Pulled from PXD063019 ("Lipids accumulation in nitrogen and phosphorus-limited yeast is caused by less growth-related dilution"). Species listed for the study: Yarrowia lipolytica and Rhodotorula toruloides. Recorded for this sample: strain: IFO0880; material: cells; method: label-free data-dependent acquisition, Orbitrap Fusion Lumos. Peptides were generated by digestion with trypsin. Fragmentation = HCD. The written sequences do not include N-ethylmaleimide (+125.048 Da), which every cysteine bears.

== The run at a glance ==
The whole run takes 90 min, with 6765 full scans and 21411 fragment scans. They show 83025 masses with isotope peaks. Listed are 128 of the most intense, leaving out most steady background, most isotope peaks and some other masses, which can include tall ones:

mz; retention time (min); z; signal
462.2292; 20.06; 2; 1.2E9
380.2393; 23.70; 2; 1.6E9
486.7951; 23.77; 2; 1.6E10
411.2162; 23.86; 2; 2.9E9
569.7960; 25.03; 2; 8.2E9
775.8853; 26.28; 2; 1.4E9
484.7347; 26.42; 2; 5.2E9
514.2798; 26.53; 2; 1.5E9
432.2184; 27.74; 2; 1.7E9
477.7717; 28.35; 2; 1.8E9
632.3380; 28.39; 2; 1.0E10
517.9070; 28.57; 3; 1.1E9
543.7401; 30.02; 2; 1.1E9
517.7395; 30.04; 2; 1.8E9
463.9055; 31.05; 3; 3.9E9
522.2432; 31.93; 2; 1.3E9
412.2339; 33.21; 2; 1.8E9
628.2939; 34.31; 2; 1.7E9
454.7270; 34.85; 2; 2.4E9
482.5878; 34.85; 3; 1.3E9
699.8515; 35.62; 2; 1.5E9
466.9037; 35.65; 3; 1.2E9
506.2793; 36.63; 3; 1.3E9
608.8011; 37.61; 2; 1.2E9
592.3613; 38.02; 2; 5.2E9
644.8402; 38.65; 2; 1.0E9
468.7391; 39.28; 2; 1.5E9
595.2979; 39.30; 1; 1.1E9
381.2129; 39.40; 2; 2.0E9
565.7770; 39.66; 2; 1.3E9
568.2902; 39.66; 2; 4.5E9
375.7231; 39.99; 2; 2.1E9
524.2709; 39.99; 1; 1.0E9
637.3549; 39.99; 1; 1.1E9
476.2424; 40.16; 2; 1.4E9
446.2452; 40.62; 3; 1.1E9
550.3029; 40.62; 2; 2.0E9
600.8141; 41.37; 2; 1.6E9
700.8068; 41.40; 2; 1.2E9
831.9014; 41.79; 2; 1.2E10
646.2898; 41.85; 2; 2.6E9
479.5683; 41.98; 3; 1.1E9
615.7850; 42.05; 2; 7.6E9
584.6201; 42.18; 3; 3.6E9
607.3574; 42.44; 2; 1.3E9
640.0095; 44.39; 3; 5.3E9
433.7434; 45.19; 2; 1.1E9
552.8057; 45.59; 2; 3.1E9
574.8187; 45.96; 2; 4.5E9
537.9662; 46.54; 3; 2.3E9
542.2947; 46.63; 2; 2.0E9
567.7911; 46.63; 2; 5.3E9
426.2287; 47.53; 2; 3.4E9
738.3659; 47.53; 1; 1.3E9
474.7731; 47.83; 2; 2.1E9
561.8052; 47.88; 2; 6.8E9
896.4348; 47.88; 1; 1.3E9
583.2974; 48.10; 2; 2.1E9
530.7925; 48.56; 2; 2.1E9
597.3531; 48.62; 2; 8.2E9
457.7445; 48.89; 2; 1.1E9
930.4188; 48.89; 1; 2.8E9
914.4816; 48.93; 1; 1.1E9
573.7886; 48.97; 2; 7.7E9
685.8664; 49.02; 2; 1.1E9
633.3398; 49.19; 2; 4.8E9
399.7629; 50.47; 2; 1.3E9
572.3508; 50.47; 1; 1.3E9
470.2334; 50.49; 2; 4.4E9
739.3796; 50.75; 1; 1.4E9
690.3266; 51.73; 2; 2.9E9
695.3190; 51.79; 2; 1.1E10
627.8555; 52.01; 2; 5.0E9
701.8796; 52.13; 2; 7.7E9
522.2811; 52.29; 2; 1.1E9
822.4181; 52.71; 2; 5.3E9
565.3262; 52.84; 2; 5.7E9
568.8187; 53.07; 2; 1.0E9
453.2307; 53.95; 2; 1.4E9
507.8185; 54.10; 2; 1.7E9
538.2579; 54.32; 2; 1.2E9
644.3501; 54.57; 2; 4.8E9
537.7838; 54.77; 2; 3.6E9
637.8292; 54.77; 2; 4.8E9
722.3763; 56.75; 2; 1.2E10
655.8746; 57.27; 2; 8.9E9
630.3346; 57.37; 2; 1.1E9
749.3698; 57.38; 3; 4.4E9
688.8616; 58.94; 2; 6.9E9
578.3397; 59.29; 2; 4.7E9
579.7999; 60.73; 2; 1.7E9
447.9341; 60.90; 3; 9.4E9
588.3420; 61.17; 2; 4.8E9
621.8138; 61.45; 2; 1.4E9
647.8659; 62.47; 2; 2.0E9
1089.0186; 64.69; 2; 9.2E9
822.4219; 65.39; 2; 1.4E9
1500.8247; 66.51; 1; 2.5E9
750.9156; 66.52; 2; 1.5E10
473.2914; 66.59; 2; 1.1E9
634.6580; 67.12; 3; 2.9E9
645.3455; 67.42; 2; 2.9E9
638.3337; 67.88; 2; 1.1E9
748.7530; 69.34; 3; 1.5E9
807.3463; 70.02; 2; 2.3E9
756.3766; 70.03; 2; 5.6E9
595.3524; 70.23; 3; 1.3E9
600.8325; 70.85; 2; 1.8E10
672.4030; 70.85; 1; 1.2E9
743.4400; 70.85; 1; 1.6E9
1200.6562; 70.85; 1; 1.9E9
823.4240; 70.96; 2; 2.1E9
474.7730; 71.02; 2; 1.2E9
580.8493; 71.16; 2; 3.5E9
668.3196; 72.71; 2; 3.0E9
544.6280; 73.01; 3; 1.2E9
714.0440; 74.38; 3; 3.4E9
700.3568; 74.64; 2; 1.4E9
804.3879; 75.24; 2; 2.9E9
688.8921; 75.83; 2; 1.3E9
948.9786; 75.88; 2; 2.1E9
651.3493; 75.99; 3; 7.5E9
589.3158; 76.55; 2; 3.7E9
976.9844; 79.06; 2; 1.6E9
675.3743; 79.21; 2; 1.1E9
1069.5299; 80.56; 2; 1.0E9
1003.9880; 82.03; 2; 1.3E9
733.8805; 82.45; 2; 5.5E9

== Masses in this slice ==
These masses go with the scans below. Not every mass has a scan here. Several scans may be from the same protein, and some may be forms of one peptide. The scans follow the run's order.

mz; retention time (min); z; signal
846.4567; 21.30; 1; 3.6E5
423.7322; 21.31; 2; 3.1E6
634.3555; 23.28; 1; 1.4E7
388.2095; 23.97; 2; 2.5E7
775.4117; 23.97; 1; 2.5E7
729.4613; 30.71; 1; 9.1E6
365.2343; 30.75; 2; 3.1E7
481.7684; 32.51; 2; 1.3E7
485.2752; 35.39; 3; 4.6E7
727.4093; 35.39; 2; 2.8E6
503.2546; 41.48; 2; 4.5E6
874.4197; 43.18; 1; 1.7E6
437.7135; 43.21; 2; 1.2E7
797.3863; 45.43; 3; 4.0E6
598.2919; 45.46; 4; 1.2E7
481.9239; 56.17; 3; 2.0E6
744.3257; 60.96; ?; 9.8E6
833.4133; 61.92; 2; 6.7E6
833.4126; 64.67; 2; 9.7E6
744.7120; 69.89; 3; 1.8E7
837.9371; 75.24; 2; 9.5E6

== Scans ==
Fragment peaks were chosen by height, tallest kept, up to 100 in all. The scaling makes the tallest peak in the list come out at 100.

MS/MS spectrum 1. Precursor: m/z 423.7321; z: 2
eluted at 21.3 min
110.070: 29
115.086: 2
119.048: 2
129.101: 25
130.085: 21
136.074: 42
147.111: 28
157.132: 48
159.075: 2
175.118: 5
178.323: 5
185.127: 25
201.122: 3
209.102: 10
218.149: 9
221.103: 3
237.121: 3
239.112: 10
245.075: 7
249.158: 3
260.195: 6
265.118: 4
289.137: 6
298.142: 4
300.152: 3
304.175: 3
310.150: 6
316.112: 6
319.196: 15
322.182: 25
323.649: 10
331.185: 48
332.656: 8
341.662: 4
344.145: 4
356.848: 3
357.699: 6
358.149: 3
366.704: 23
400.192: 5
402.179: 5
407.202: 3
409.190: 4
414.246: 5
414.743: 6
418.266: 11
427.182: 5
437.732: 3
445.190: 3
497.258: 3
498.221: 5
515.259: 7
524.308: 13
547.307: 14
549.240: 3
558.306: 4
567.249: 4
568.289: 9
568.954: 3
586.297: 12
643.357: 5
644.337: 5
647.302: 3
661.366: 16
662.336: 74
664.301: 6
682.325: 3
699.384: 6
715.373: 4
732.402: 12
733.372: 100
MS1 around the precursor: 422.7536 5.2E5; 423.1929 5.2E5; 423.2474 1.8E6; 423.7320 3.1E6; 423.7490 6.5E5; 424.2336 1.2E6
Assigned peaks: 147.11 is y1 +K | 218.15 is y2 +A | 319.20 is y3 +T | 418.27 is y4 +V | 547.31 is y5 +E | 662.34 is y6 +D | 733.37 is y7 +A | 185.13 is b2 +IA | 300.15 is b3 +D | 129.10 is y1-H2O | 130.09 is y1-NH3 | 201.12 is y2-NH3 | 715.37 is y7-H2O | 157.13 is a2 | 245.08 is DE internal | 316.11 is ADE internal | 344.15 is DEV internal | 445.19 is DEVT internal
Rank 1: IADEVTAK
Confidence in the match: near certain

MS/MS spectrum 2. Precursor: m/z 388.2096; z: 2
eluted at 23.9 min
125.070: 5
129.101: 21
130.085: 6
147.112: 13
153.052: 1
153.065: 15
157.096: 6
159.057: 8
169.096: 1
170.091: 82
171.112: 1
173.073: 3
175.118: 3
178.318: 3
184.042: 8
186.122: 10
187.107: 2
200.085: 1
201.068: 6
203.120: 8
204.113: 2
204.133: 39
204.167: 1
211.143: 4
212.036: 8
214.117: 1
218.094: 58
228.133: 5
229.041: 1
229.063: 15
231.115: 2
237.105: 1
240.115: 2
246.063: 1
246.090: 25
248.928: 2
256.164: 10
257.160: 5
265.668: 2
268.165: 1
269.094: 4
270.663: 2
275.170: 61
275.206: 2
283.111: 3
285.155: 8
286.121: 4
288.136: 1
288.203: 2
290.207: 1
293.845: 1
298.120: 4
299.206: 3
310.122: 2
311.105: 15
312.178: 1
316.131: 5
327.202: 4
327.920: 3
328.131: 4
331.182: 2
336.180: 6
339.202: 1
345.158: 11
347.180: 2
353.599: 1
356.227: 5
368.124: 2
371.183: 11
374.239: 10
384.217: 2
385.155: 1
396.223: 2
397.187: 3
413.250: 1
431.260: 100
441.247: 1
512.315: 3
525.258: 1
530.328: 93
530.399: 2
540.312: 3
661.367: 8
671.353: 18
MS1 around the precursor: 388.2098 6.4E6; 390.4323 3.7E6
Assigned peaks: 147.11 is y1 +K | 204.13 is y2 +G | 275.17 is y3 +A | 374.24 is y4 +V | 431.26 is y5 +G | 530.33 is y6 +V | 265.67 is y6++ | 661.37 is y7 +M | 246.09 is b2 +NM | 345.16 is b3 +V | 129.10 is y1-H2O | 130.09 is y1-NH3 | 186.12 is y2-H2O | 187.11 is y2-NH3 | 257.16 is y3-H2O | 356.23 is y4-H2O | 229.06 is b2-NH3 | 328.13 is b3-NH3 | 385.16 is b4-NH3 | 218.09 is a2 | 157.10 is VG internal | 171.11 is VA internal | 203.12 is MV-CO internal | 228.13 is GVA internal | 231.12 is MV internal | 256.16 is VGV internal | 285.16 is GVAG internal | 288.14 is MVG internal | 327.20 is VGVA internal
Rank 1: NMVGVAGK
Confidence in the match: near certain

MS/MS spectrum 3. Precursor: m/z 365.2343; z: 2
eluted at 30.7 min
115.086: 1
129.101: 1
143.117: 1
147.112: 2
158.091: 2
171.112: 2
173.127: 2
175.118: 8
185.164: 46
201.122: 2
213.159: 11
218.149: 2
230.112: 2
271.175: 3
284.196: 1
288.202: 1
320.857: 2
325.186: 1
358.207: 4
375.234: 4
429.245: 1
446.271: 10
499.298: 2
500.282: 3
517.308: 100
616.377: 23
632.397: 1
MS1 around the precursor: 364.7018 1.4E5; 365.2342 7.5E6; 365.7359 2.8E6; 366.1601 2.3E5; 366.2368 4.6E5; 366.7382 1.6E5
Assigned peaks: 175.12 is y1 +R | 288.20 is y2 +L | 375.23 is y3 +S | 446.27 is y4 +A | 517.31 is y5 +A | 616.38 is y6 +V | 213.16 is b2 +IV | 284.20 is b3 +A | 158.09 is y1-NH3 | 271.18 is y2-NH3 | 358.21 is y3-NH3 | 429.25 is y4-NH3 | 499.30 is y5-H2O | 500.28 is y5-NH3 | 185.16 is a2 | 143.12 is VA-CO internal | 171.11 is VA internal | 173.13 is SL-CO internal | 201.12 is SL internal | 230.11 is AAS internal
Rank 1: IVAASLR
Confidence in the match: very likely
Alternatives: LVAASLR - long shot

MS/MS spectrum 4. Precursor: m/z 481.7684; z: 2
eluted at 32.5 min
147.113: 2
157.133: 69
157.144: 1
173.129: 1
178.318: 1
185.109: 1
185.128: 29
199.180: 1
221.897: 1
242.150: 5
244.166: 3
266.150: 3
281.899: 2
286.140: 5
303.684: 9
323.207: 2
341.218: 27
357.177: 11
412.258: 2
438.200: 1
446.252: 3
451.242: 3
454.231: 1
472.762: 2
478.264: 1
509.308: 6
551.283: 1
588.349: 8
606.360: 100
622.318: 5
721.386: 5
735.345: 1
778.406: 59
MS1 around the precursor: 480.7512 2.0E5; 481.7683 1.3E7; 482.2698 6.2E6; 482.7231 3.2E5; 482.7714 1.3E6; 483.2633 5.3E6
Assigned peaks: 147.11 is y1 +K | 244.17 is y2 +P | 341.22 is y3 +P | 412.26 is y4 +A | 509.31 is y5 +P | 606.36 is y6 +P | 303.68 is y6++ | 721.39 is y7 +D | 778.41 is y8 +G | 446.25 is y9++ +L | 185.13 is b2 +AL | 242.15 is b3 +G | 357.18 is b4 +D | 454.23 is b5 +P | 551.28 is b6 +P | 622.32 is b7 +A | 323.21 is y3-H2O | 157.13 is a2 | 472.76 is precursor-H2O++ | 266.15 is PPA internal | 286.14 is LGD internal
Rank 1: ALGDPPAPPK
Confidence in the match: near certain

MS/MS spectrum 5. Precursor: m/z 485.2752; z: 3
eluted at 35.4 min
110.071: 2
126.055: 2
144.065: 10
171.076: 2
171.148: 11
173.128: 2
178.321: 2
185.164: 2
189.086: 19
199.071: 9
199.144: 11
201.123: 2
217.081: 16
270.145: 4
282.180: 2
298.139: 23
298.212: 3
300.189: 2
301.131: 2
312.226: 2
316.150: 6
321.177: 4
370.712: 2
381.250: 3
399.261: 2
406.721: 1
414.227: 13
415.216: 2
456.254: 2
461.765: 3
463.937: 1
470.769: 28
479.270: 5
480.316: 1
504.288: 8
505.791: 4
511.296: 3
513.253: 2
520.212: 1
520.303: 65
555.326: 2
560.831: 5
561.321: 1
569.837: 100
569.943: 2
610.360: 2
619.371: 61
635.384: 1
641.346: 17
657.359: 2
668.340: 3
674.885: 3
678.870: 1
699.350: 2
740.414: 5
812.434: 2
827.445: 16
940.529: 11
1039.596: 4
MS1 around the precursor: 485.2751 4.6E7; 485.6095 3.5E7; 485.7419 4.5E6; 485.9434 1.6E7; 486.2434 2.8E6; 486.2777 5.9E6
Assigned peaks: 504.29 is y4 | 641.35 is y5 +H | 321.18 is y5++ | 740.41 is y6 +V | 370.71 is y6++ | 827.45 is y7 +S | 414.23 is y7++ | 940.53 is y8 +L | 470.77 is y8++ | 1039.60 is y9 +V | 520.30 is y9++ | 569.84 is y10++ +V | 619.37 is y11++ +V | 217.08 is b2 +DT | 316.15 is b3 +V | 415.22 is b4 +V | 461.77 is y8-H2O++ | 511.30 is y9-H2O++ | 560.83 is y10-H2O++ | 561.32 is y10-NH3++ | 610.36 is y11-H2O++ | 199.07 is b2-H2O | 298.14 is b3-H2O | 189.09 is a2 | 479.27 is precursor-H2O+++ | 171.15 is VV-CO internal | 173.13 is TV-CO internal | 199.14 is VV internal | 201.12 is TV internal | 282.18 is TVV-H2O internal | 298.21 is VVV internal | 300.19 is TVV internal | 312.23 is VVL internal | 399.26 is TVVV internal | 110.07 is H immonium
Rank 1: DTVVVLSVHSNRK
Confidence in the match: near certain

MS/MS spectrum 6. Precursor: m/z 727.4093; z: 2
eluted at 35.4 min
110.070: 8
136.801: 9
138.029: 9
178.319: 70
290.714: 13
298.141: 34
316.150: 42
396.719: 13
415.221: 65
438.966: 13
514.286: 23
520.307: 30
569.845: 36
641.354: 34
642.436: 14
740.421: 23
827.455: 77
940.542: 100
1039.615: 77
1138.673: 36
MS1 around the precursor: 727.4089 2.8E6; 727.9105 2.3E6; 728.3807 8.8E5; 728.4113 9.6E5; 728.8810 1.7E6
Same neutral mass as scan 5, at another charge and at about the same time. The peaks in common include scan 5's b4, y5, y6, y7, y8, y9, y9++ and y10++.
Assigned peaks: 641.35 is y5 | 740.42 is y6 +V | 827.46 is y7 +S | 940.54 is y8 +L | 1039.62 is y9 +V | 520.31 is y9++ | 1138.67 is y10 +V | 569.85 is y10++ | 316.15 is b3 +DTV | 415.22 is b4 +V | 514.29 is b5 +V | 298.14 is b3-H2O | 110.07 is H immonium
Rank 1: DTVVVLSVHSNRK
Confidence in the match: near certain

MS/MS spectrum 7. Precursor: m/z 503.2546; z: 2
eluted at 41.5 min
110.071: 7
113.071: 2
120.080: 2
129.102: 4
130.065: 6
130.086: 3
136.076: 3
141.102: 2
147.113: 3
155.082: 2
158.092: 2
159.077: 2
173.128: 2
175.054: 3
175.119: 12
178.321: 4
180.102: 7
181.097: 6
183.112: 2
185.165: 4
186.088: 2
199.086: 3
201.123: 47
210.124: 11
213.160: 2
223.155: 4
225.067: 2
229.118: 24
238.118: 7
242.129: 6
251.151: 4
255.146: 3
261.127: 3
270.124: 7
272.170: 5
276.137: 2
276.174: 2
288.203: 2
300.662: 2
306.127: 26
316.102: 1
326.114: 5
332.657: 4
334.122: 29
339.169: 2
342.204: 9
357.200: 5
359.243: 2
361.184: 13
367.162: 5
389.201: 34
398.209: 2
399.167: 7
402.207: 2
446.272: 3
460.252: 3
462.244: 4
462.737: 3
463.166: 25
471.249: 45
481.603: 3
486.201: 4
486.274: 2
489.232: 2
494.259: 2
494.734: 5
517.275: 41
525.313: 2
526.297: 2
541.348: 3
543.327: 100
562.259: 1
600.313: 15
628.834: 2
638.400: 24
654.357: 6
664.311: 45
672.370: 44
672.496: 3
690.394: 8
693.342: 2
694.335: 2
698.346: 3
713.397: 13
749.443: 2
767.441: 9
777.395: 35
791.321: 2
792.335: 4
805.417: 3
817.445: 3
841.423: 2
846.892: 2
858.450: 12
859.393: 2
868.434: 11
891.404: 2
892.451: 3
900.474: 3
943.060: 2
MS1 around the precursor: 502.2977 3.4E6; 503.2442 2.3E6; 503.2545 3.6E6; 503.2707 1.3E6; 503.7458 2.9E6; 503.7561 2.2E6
Assigned peaks: 175.12 is y1 +R | 361.18 is y3 +GE | 460.25 is y4 +V | 517.28 is y5 +G | 664.31 is y6 +M(+15.99) | 332.66 is y6++ | 777.40 is y7 +I | 389.20 is y7++ | 229.12 is b2 +DI | 342.20 is b3 +I | 158.09 is y1-NH3 | 600.31 is y6-CH4SO | 300.66 is y6-CH4SO++ | 713.40 is y7-CH4SO | 357.20 is y7-CH4SO++ | 201.12 is a2
Rank 1: DIIM(+15.99)GVGER
Confidence in the match: near certain
Likely interfering peptide: M(+15.99)WEPSAIR (2+), giving 288.20 is y2 | 334.12 is b2 | 359.24 is y3 | 446.27 is y4 | 463.17 is b3 | 543.33 is y5 | 672.37 is y6 | 858.45 is y7

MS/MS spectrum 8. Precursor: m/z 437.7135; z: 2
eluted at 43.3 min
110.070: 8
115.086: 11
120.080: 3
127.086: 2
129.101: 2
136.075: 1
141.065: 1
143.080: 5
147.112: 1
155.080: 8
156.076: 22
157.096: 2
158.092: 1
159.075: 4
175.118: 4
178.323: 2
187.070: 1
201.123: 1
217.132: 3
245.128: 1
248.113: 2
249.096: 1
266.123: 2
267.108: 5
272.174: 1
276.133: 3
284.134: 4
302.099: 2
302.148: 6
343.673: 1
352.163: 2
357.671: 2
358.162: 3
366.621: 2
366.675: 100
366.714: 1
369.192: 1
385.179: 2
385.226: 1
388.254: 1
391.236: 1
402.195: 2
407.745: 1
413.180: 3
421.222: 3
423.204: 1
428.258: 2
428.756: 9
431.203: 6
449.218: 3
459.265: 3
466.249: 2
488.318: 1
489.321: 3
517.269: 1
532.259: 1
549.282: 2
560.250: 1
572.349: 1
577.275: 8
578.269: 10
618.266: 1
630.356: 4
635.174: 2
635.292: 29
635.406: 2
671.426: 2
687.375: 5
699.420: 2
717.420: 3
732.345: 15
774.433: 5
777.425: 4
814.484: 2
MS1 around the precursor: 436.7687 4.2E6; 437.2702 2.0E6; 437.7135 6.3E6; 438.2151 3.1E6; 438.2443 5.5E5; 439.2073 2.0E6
Assigned peaks: 156.08 is y1 +H | 284.13 is y2 +Q | 431.20 is y3 +F | 578.27 is y4 +F | 635.29 is y5 +G | 732.35 is y6 +P | 366.68 is y6++ | 402.20 is y7++ +A | 143.08 is b2 +AA | 266.12 is y2-H2O | 267.11 is y2-NH3 | 618.27 is y5-NH3 | 358.16 is y6-NH3++ | 115.09 is a2 | 127.09 is PG-CO internal | 155.08 is PG internal | 276.13 is FQ internal | 302.15 is PGF internal | 352.16 is GFF internal | 423.20 is FFQ internal | 449.22 is PGFF internal | 577.28 is PGFFQ internal | 110.07 is H immonium | 120.08 is F immonium
Rank 1: AAPGFFQH
Confidence in the match: near certain

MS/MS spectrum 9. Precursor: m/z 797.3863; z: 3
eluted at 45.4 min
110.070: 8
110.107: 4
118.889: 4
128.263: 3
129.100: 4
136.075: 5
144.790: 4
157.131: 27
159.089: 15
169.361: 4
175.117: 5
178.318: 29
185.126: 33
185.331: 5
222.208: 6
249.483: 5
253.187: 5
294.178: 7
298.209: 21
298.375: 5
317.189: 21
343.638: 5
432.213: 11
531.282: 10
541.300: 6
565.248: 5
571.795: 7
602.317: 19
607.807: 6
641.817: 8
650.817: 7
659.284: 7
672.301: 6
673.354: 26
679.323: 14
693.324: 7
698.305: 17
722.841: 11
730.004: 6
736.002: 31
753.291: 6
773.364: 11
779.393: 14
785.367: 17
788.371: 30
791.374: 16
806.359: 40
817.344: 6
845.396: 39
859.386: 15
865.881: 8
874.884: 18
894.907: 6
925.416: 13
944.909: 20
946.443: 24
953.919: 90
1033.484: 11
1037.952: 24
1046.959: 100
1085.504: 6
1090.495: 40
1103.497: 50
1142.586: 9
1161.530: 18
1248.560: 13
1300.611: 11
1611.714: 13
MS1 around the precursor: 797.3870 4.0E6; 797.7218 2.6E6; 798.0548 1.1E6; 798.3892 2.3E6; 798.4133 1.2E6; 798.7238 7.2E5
Assigned peaks: 175.12 is y1 +R | 317.19 is y3 +AA | 432.21 is y4 +D | 531.28 is y5 +V | 602.32 is y6 +A | 673.35 is y7 +A | 788.37 is y8 +D | 845.40 is y9 +G | 946.44 is y10 +T | 1033.48 is y11 +S | 1090.50 is y12 +G | 1161.53 is y13 +A | 1248.56 is y14 +S | 693.32 is y15++ +H | 1611.71 is y17 +PE | 806.36 is y17++ | 874.88 is y18++ +H | 925.42 is y19++ +T | 953.92 is y20++ +G | 1046.96 is y21++ +W | 698.31 is y21+++ | 1103.50 is y22++ +L | 736.00 is y22+++ | 185.13 is b2 +AL | 298.21 is b3 +L | 541.30 is b5 +WG | 1300.61 is b12 | 650.82 is b12++ | 679.32 is b13++ +G | 722.84 is b14++ +S | 773.36 is b15++ +T | 859.39 is b17++ +GD | 894.91 is b18++ +A | 865.88 is y18-H2O++ | 944.91 is y20-H2O++ | 1037.95 is y21-H2O++ | 641.82 is b12-H2O++ | 157.13 is a2 | 791.37 is precursor-H2O+++ | 110.07 is H immonium | 159.09 is W immonium
Rank 1: ALLWGTHPEHSAGSTGDAAVDAAR
Confidence in the match: near certain

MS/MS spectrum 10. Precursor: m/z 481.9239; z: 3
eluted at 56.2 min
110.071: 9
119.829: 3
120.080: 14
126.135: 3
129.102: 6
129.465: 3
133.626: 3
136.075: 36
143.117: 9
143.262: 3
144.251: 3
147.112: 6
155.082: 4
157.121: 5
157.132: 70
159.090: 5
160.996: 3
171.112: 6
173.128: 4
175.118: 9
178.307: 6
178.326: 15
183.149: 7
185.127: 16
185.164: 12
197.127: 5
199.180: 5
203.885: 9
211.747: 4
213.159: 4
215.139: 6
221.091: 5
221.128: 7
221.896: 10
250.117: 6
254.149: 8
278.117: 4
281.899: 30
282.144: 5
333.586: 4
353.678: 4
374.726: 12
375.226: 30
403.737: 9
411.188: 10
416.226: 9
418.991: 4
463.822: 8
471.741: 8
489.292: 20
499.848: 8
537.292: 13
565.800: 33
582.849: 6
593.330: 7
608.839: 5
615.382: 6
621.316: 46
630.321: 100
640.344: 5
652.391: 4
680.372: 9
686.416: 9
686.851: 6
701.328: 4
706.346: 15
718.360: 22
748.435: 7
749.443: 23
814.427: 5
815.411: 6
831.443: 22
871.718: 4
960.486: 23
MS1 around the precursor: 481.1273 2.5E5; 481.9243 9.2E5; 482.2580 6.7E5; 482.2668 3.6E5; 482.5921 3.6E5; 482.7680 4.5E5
Assigned peaks: 147.11 is y1 +K | 489.29 is y3 +WR | 718.36 is y5 +ND | 831.44 is y6 +L | 416.23 is y6++ | 960.49 is y7 +E | 537.29 is y8++ +I | 565.80 is y9++ +G | 630.32 is y10++ +E | 185.13 is b2 +AI | 129.10 is y1-H2O | 701.33 is y5-NH3 | 471.74 is y7-H2O++ | 621.32 is y10-H2O++ | 157.13 is a2 | 143.12 is GI-CO internal | 171.11 is GI internal | 159.09 is W immonium
Rank 1: AIEGIELNDWRK
Confidence in the match: near certain

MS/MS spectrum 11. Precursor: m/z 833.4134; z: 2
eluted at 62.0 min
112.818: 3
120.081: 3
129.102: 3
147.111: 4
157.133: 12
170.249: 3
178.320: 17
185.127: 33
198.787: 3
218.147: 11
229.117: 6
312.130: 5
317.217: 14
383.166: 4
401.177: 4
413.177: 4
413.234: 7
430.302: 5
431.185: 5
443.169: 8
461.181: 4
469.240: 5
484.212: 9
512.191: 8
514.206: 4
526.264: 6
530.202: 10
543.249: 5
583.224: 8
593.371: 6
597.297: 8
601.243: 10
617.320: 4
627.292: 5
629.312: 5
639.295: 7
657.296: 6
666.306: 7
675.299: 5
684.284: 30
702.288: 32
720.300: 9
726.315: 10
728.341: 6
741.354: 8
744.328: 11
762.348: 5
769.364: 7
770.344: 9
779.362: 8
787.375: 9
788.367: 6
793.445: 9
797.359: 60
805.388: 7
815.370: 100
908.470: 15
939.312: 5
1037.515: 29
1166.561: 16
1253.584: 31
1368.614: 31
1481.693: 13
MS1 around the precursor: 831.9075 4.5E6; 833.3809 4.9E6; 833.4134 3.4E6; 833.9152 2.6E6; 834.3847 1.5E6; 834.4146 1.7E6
Assigned peaks: 147.11 is y1 +K | 218.15 is y2 +A | 317.22 is y3 +V | 430.30 is y4 +I | 593.37 is y5 +Y | 793.45 is y7 +AE | 908.47 is y8 +D | 1037.52 is y9 +E | 1166.56 is y10 +E | 1253.58 is y11 +S | 627.29 is y11++ | 1368.61 is y12 +D | 1481.69 is y13 +L | 741.35 is y13++ | 185.13 is b2 +LA | 413.23 is b4 +LD | 629.31 is b6 +SE | 129.10 is y1-H2O | 157.13 is a2
Rank 1: LALDSEEDAEYIVAK
Confidence in the match: near certain

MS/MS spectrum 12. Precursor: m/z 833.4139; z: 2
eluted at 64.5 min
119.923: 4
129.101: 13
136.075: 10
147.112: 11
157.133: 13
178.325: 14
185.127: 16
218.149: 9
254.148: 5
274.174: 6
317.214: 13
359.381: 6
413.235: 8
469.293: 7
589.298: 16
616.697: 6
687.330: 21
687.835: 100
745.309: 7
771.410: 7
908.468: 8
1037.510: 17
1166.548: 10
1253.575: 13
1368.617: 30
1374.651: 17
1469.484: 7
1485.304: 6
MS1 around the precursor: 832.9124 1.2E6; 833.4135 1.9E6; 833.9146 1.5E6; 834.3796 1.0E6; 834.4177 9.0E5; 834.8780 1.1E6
The same precursor as scan 11, but 2 min later. The peaks in common include that scan's y1, y2, y3, y8, y9, y10, y11 and y12.
Assigned peaks: 147.11 is y1 +K | 218.15 is y2 +A | 317.21 is y3 +V | 908.47 is y8 | 1037.51 is y9 +E | 1166.55 is y10 +E | 1253.58 is y11 +S | 1368.62 is y12 +D | 185.13 is b2 +LA | 413.24 is b4 +LD | 129.10 is y1-H2O | 157.13 is a2 | 136.08 is Y immonium
Rank 1: LALDSEEDAEYIVAK
Confidence in the match: near certain

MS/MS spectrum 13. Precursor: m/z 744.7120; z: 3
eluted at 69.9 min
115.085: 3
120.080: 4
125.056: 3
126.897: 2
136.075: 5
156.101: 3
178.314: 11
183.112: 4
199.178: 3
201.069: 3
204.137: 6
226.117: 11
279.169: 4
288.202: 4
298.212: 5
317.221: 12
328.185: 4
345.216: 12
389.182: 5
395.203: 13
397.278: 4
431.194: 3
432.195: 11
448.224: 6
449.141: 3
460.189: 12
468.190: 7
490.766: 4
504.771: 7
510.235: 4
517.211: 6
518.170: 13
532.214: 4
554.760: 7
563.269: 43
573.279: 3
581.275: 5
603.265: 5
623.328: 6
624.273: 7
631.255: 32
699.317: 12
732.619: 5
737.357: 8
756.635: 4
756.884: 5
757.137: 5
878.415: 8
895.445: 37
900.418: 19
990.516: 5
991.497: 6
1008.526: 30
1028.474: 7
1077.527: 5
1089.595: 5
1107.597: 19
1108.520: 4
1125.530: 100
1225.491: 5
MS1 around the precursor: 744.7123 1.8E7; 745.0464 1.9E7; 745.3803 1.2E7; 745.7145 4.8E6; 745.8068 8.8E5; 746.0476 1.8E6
Assigned peaks: 395.20 is y3 +GYR | 510.24 is y4 +D | 624.27 is y5 +N | 737.36 is y6 +L | 900.42 is y7 +Y | 1028.47 is y8 +Q | 1125.53 is y9 +P | 563.27 is y9++ | 623.33 is b5 | 895.45 is b8 +TGN | 448.22 is b8++ | 1008.53 is b9 +I | 504.77 is b9++ | 1107.60 is b10 +V | 554.76 is y9-NH3++ | 878.42 is b8-NH3 | 990.52 is b9-H2O | 991.50 is b9-NH3 | 1089.60 is b10-H2O | 226.12 is PQ internal | 389.18 is PQY internal | 136.08 is Y immonium
Rank 1: QLHMITGNIVPQYLNDGYR
Confidence in the match: near certain

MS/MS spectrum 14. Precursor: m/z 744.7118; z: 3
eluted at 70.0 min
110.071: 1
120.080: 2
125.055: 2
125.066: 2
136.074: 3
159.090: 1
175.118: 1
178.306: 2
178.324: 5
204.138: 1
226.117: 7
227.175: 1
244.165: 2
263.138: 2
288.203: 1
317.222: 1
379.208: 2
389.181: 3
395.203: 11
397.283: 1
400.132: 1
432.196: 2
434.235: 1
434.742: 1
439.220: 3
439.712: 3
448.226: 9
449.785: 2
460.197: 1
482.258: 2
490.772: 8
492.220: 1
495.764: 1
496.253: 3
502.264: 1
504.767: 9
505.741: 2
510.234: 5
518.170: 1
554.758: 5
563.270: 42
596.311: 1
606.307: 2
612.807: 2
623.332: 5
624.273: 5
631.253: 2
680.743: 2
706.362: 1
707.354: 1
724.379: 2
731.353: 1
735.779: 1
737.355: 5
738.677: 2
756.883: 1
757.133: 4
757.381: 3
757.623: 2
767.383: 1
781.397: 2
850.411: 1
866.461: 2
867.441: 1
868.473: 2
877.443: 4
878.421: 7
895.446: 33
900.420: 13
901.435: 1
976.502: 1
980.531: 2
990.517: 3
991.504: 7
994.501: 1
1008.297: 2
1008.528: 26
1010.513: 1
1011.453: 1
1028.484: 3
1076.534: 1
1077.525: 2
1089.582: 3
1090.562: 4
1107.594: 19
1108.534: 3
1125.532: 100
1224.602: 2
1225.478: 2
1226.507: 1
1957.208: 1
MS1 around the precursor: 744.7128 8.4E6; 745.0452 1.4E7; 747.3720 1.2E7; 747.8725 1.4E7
The same precursor as scan 13 and at about the same time. Recurring here: that scan's y3, y4, y5, y6, y7, y8, y9 and y9++.
Assigned peaks: 175.12 is y1 +R | 395.20 is y3 +GY | 510.23 is y4 +D | 624.27 is y5 +N | 737.36 is y6 +L | 900.42 is y7 +Y | 1028.48 is y8 +Q | 1125.53 is y9 +P | 563.27 is y9++ | 1224.60 is y10 +V | 612.81 is y10++ | 379.21 is b3 +QLH | 623.33 is b5 +MI | 724.38 is b6 +T | 781.40 is b7 +G | 895.45 is b8 +N | 448.23 is b8++ | 1008.53 is b9 +I | 504.77 is b9++ | 1107.59 is b10 +V | 492.22 is y4-H2O | 1011.45 is y8-NH3 | 505.74 is y8-H2O++ | 554.76 is y9-NH3++ | 606.31 is b5-NH3 | 706.36 is b6-H2O | 707.35 is b6-NH3 | 878.42 is b8-NH3 | 439.22 is b8-H2O++ | 439.71 is b8-NH3++ | 990.52 is b9-H2O | 991.50 is b9-NH3 | 495.76 is b9-H2O++ | 496.25 is b9-NH3++ | 1089.58 is b10-H2O | 1090.56 is b10-NH3 | 980.53 is a9 | 226.12 is PQ internal | 389.18 is PQY internal | 502.26 is PQYL internal | 110.07 is H immonium | 136.07 is Y immonium
Rank 1: QLHMITGNIVPQYLNDGYR
Confidence in the match: near certain

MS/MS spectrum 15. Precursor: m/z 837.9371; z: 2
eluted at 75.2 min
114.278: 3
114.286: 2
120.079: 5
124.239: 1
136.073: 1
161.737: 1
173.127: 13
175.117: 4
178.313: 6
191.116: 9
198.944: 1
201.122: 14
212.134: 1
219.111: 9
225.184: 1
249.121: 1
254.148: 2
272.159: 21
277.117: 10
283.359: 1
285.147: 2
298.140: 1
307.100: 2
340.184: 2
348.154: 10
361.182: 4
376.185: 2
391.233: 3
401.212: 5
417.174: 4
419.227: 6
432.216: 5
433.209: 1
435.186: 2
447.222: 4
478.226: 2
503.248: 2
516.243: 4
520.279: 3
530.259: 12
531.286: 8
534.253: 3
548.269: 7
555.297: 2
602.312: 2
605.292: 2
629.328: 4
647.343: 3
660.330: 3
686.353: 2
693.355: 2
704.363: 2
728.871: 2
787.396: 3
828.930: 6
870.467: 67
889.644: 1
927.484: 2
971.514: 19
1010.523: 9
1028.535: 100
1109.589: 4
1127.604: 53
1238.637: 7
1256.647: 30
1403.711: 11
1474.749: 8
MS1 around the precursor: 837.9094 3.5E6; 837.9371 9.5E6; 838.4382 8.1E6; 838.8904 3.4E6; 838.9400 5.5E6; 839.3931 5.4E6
Assigned peaks: 175.12 is y1 +R | 361.18 is y3 +GE | 432.22 is y4 +A | 531.29 is y5 +V | 660.33 is y6 +E | 870.47 is y8 +PL | 971.51 is y9 +T | 1028.54 is y10 +G | 1127.60 is y11 +V | 1256.65 is y12 +E | 1403.71 is y13 +F | 1474.75 is y14 +A | 201.12 is b2 +SI | 272.16 is b3 +A | 419.23 is b4 +F | 548.27 is b5 +E | 647.34 is b6 +V | 704.36 is b7 +G | 1010.52 is y10-H2O | 1109.59 is y11-H2O | 555.30 is y11-H2O++ | 1238.64 is y12-H2O | 693.36 is y13-H2O++ | 728.87 is y14-H2O++ | 254.15 is b3-H2O | 401.21 is b4-H2O | 530.26 is b5-H2O | 629.33 is b6-H2O | 686.35 is b7-H2O | 787.40 is b8-H2O | 173.13 is a2 | 391.23 is a4 | 520.28 is a5 | 828.93 is precursor-H2O++ | 191.12 is AF-CO internal | 219.11 is AF internal | 249.12 is FE-CO internal | 277.12 is FE internal | 340.18 is PLE internal | 348.15 is AFE internal | 376.19 is FEV internal | 433.21 is FEVG internal | 447.22 is AFEV internal | 120.08 is F immonium
Rank 1: SIAFEVGTPLEVAGER
Confidence in the match: near certain

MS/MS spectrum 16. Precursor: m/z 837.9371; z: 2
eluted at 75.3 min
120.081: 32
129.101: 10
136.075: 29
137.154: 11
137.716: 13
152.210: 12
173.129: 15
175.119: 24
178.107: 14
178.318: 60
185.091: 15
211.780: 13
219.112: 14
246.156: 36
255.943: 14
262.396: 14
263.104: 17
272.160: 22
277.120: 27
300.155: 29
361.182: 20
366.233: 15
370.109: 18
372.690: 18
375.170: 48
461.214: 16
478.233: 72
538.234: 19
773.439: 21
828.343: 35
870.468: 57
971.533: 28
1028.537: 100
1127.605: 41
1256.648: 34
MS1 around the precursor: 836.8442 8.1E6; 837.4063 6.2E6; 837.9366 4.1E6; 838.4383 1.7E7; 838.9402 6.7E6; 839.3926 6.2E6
The same precursor as scan 15 and at about the same time. The peaks in common include scan 15's b3, y1, y3, y8, y10, y11 and y12.
Assigned peaks: 175.12 is y1 +R | 361.18 is y3 +GE | 870.47 is y8 | 1028.54 is y10 +GT | 1127.61 is y11 +V | 1256.65 is y12 +E | 272.16 is b3 +SIA | 173.13 is a2 | 300.16 is EVA internal | 120.08 is F immonium
Rank 1: SIAFEVGTPLEVAGER
Confidence in the match: near certain

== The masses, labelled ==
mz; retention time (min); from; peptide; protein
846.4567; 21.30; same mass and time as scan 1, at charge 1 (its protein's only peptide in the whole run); IADEVTAK; Threonylcarbamoyl-AMP synthase (A0A2S9ZWG7) (rests on one peptide)
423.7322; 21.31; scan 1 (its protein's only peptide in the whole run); IADEVTAK; Threonylcarbamoyl-AMP synthase (A0A2S9ZWG7) (rests on one peptide)
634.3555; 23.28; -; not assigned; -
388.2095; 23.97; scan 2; NMVGVAGK; aspartate kinase (A0A061B704)
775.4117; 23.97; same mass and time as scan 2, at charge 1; NMVGVAGK; aspartate kinase (A0A061B704)
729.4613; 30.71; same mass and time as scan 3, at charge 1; IVAASLR; aspartate kinase (A0A061B704)
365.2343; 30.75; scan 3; IVAASLR; aspartate kinase (A0A061B704)
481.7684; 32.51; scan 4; ALGDPPAPPK; 26S proteasome non-ATPase regulatory subunit 3 (A0A2S9ZVL0)
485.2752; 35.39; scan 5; DTVVVLSVHSNRK; aspartate kinase (A0A061B704)
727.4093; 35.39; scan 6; DTVVVLSVHSNRK; aspartate kinase (A0A061B704)
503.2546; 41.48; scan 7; DIIM(+15.99)GVGER; aspartate kinase (A0A061B704)
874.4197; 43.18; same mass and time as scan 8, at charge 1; AAPGFFQH; 26S proteasome non-ATPase regulatory subunit 3 (A0A2S9ZVL0)
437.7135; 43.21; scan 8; AAPGFFQH; 26S proteasome non-ATPase regulatory subunit 3 (A0A2S9ZVL0)
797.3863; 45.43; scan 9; ALLWGTHPEHSAGSTGDAAVDAAR; BY PROTMAP: gi|472583398|gb|EMS21041.1| biotin-[acetyl-CoA-carboxylase] ligase [Rhodosporidium toruloides NP11] gi|647401696|emb|CDR48051.1| RHTO0S16e00188g1_1 [Rhodosporidium toruloides] (A0A0K3CJR9)
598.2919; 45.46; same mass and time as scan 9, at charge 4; ALLWGTHPEHSAGSTGDAAVDAAR; BY PROTMAP: gi|472583398|gb|EMS21041.1| biotin-[acetyl-CoA-carboxylase] ligase [Rhodosporidium toruloides NP11] gi|647401696|emb|CDR48051.1| RHTO0S16e00188g1_1 [Rhodosporidium toruloides] (A0A0K3CJR9)
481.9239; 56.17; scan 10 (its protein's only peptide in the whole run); AIEGIELNDWRK; Beta-lactamase-like protein (A0A0K3CN57) (rests on one peptide)
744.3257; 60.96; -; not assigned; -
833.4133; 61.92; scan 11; LALDSEEDAEYIVAK; 26S proteasome non-ATPase regulatory subunit 3 (A0A2S9ZVL0)
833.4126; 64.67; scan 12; LALDSEEDAEYIVAK; 26S proteasome non-ATPase regulatory subunit 3 (A0A2S9ZVL0)
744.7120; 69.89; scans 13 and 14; QLHMITGNIVPQYLNDGYR; aspartate kinase (A0A061B704)
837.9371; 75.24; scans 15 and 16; SIAFEVGTPLEVAGER; BY PROTMAP: gi|472583398|gb|EMS21041.1| biotin-[acetyl-CoA-carboxylase] ligase [Rhodosporidium toruloides NP11] gi|647401696|emb|CDR48051.1| RHTO0S16e00188g1_1 [Rhodosporidium toruloides] (A0A0K3CJR9)

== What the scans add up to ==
- Scans 2, 3, 5, 6, 7, 13 and 14: 5 peptides of aspartate kinase (RHTO0S_10e05798g, A0A061B704). These scans cover residues 30-48, 199-207, 212-218, 439-451 and 526-533 of its 586 residues.
- Scans 4, 8, 11 and 12: 3 peptides of 26S proteasome non-ATPase regulatory subunit 3 (AAT19DRAFT_11805, A0A2S9ZVL0). These scans cover residues 95-104, 327-334 and 433-447 of its 565 residues.
- Scans 9, 15 and 16: 2 peptides of BY PROTMAP: gi|472583398|gb|EMS21041.1| biotin-[acetyl-CoA-carboxylase] ligase [Rhodosporidium toruloides NP11] gi|647401696|emb|CDR48051.1| RHTO0S16e00188g1_1 [Rhodosporidium toruloides] (FGENESH: predicted gene_9.114, A0A0K3CJR9). These scans cover residues 101-116 and 217-240 of its 667 residues.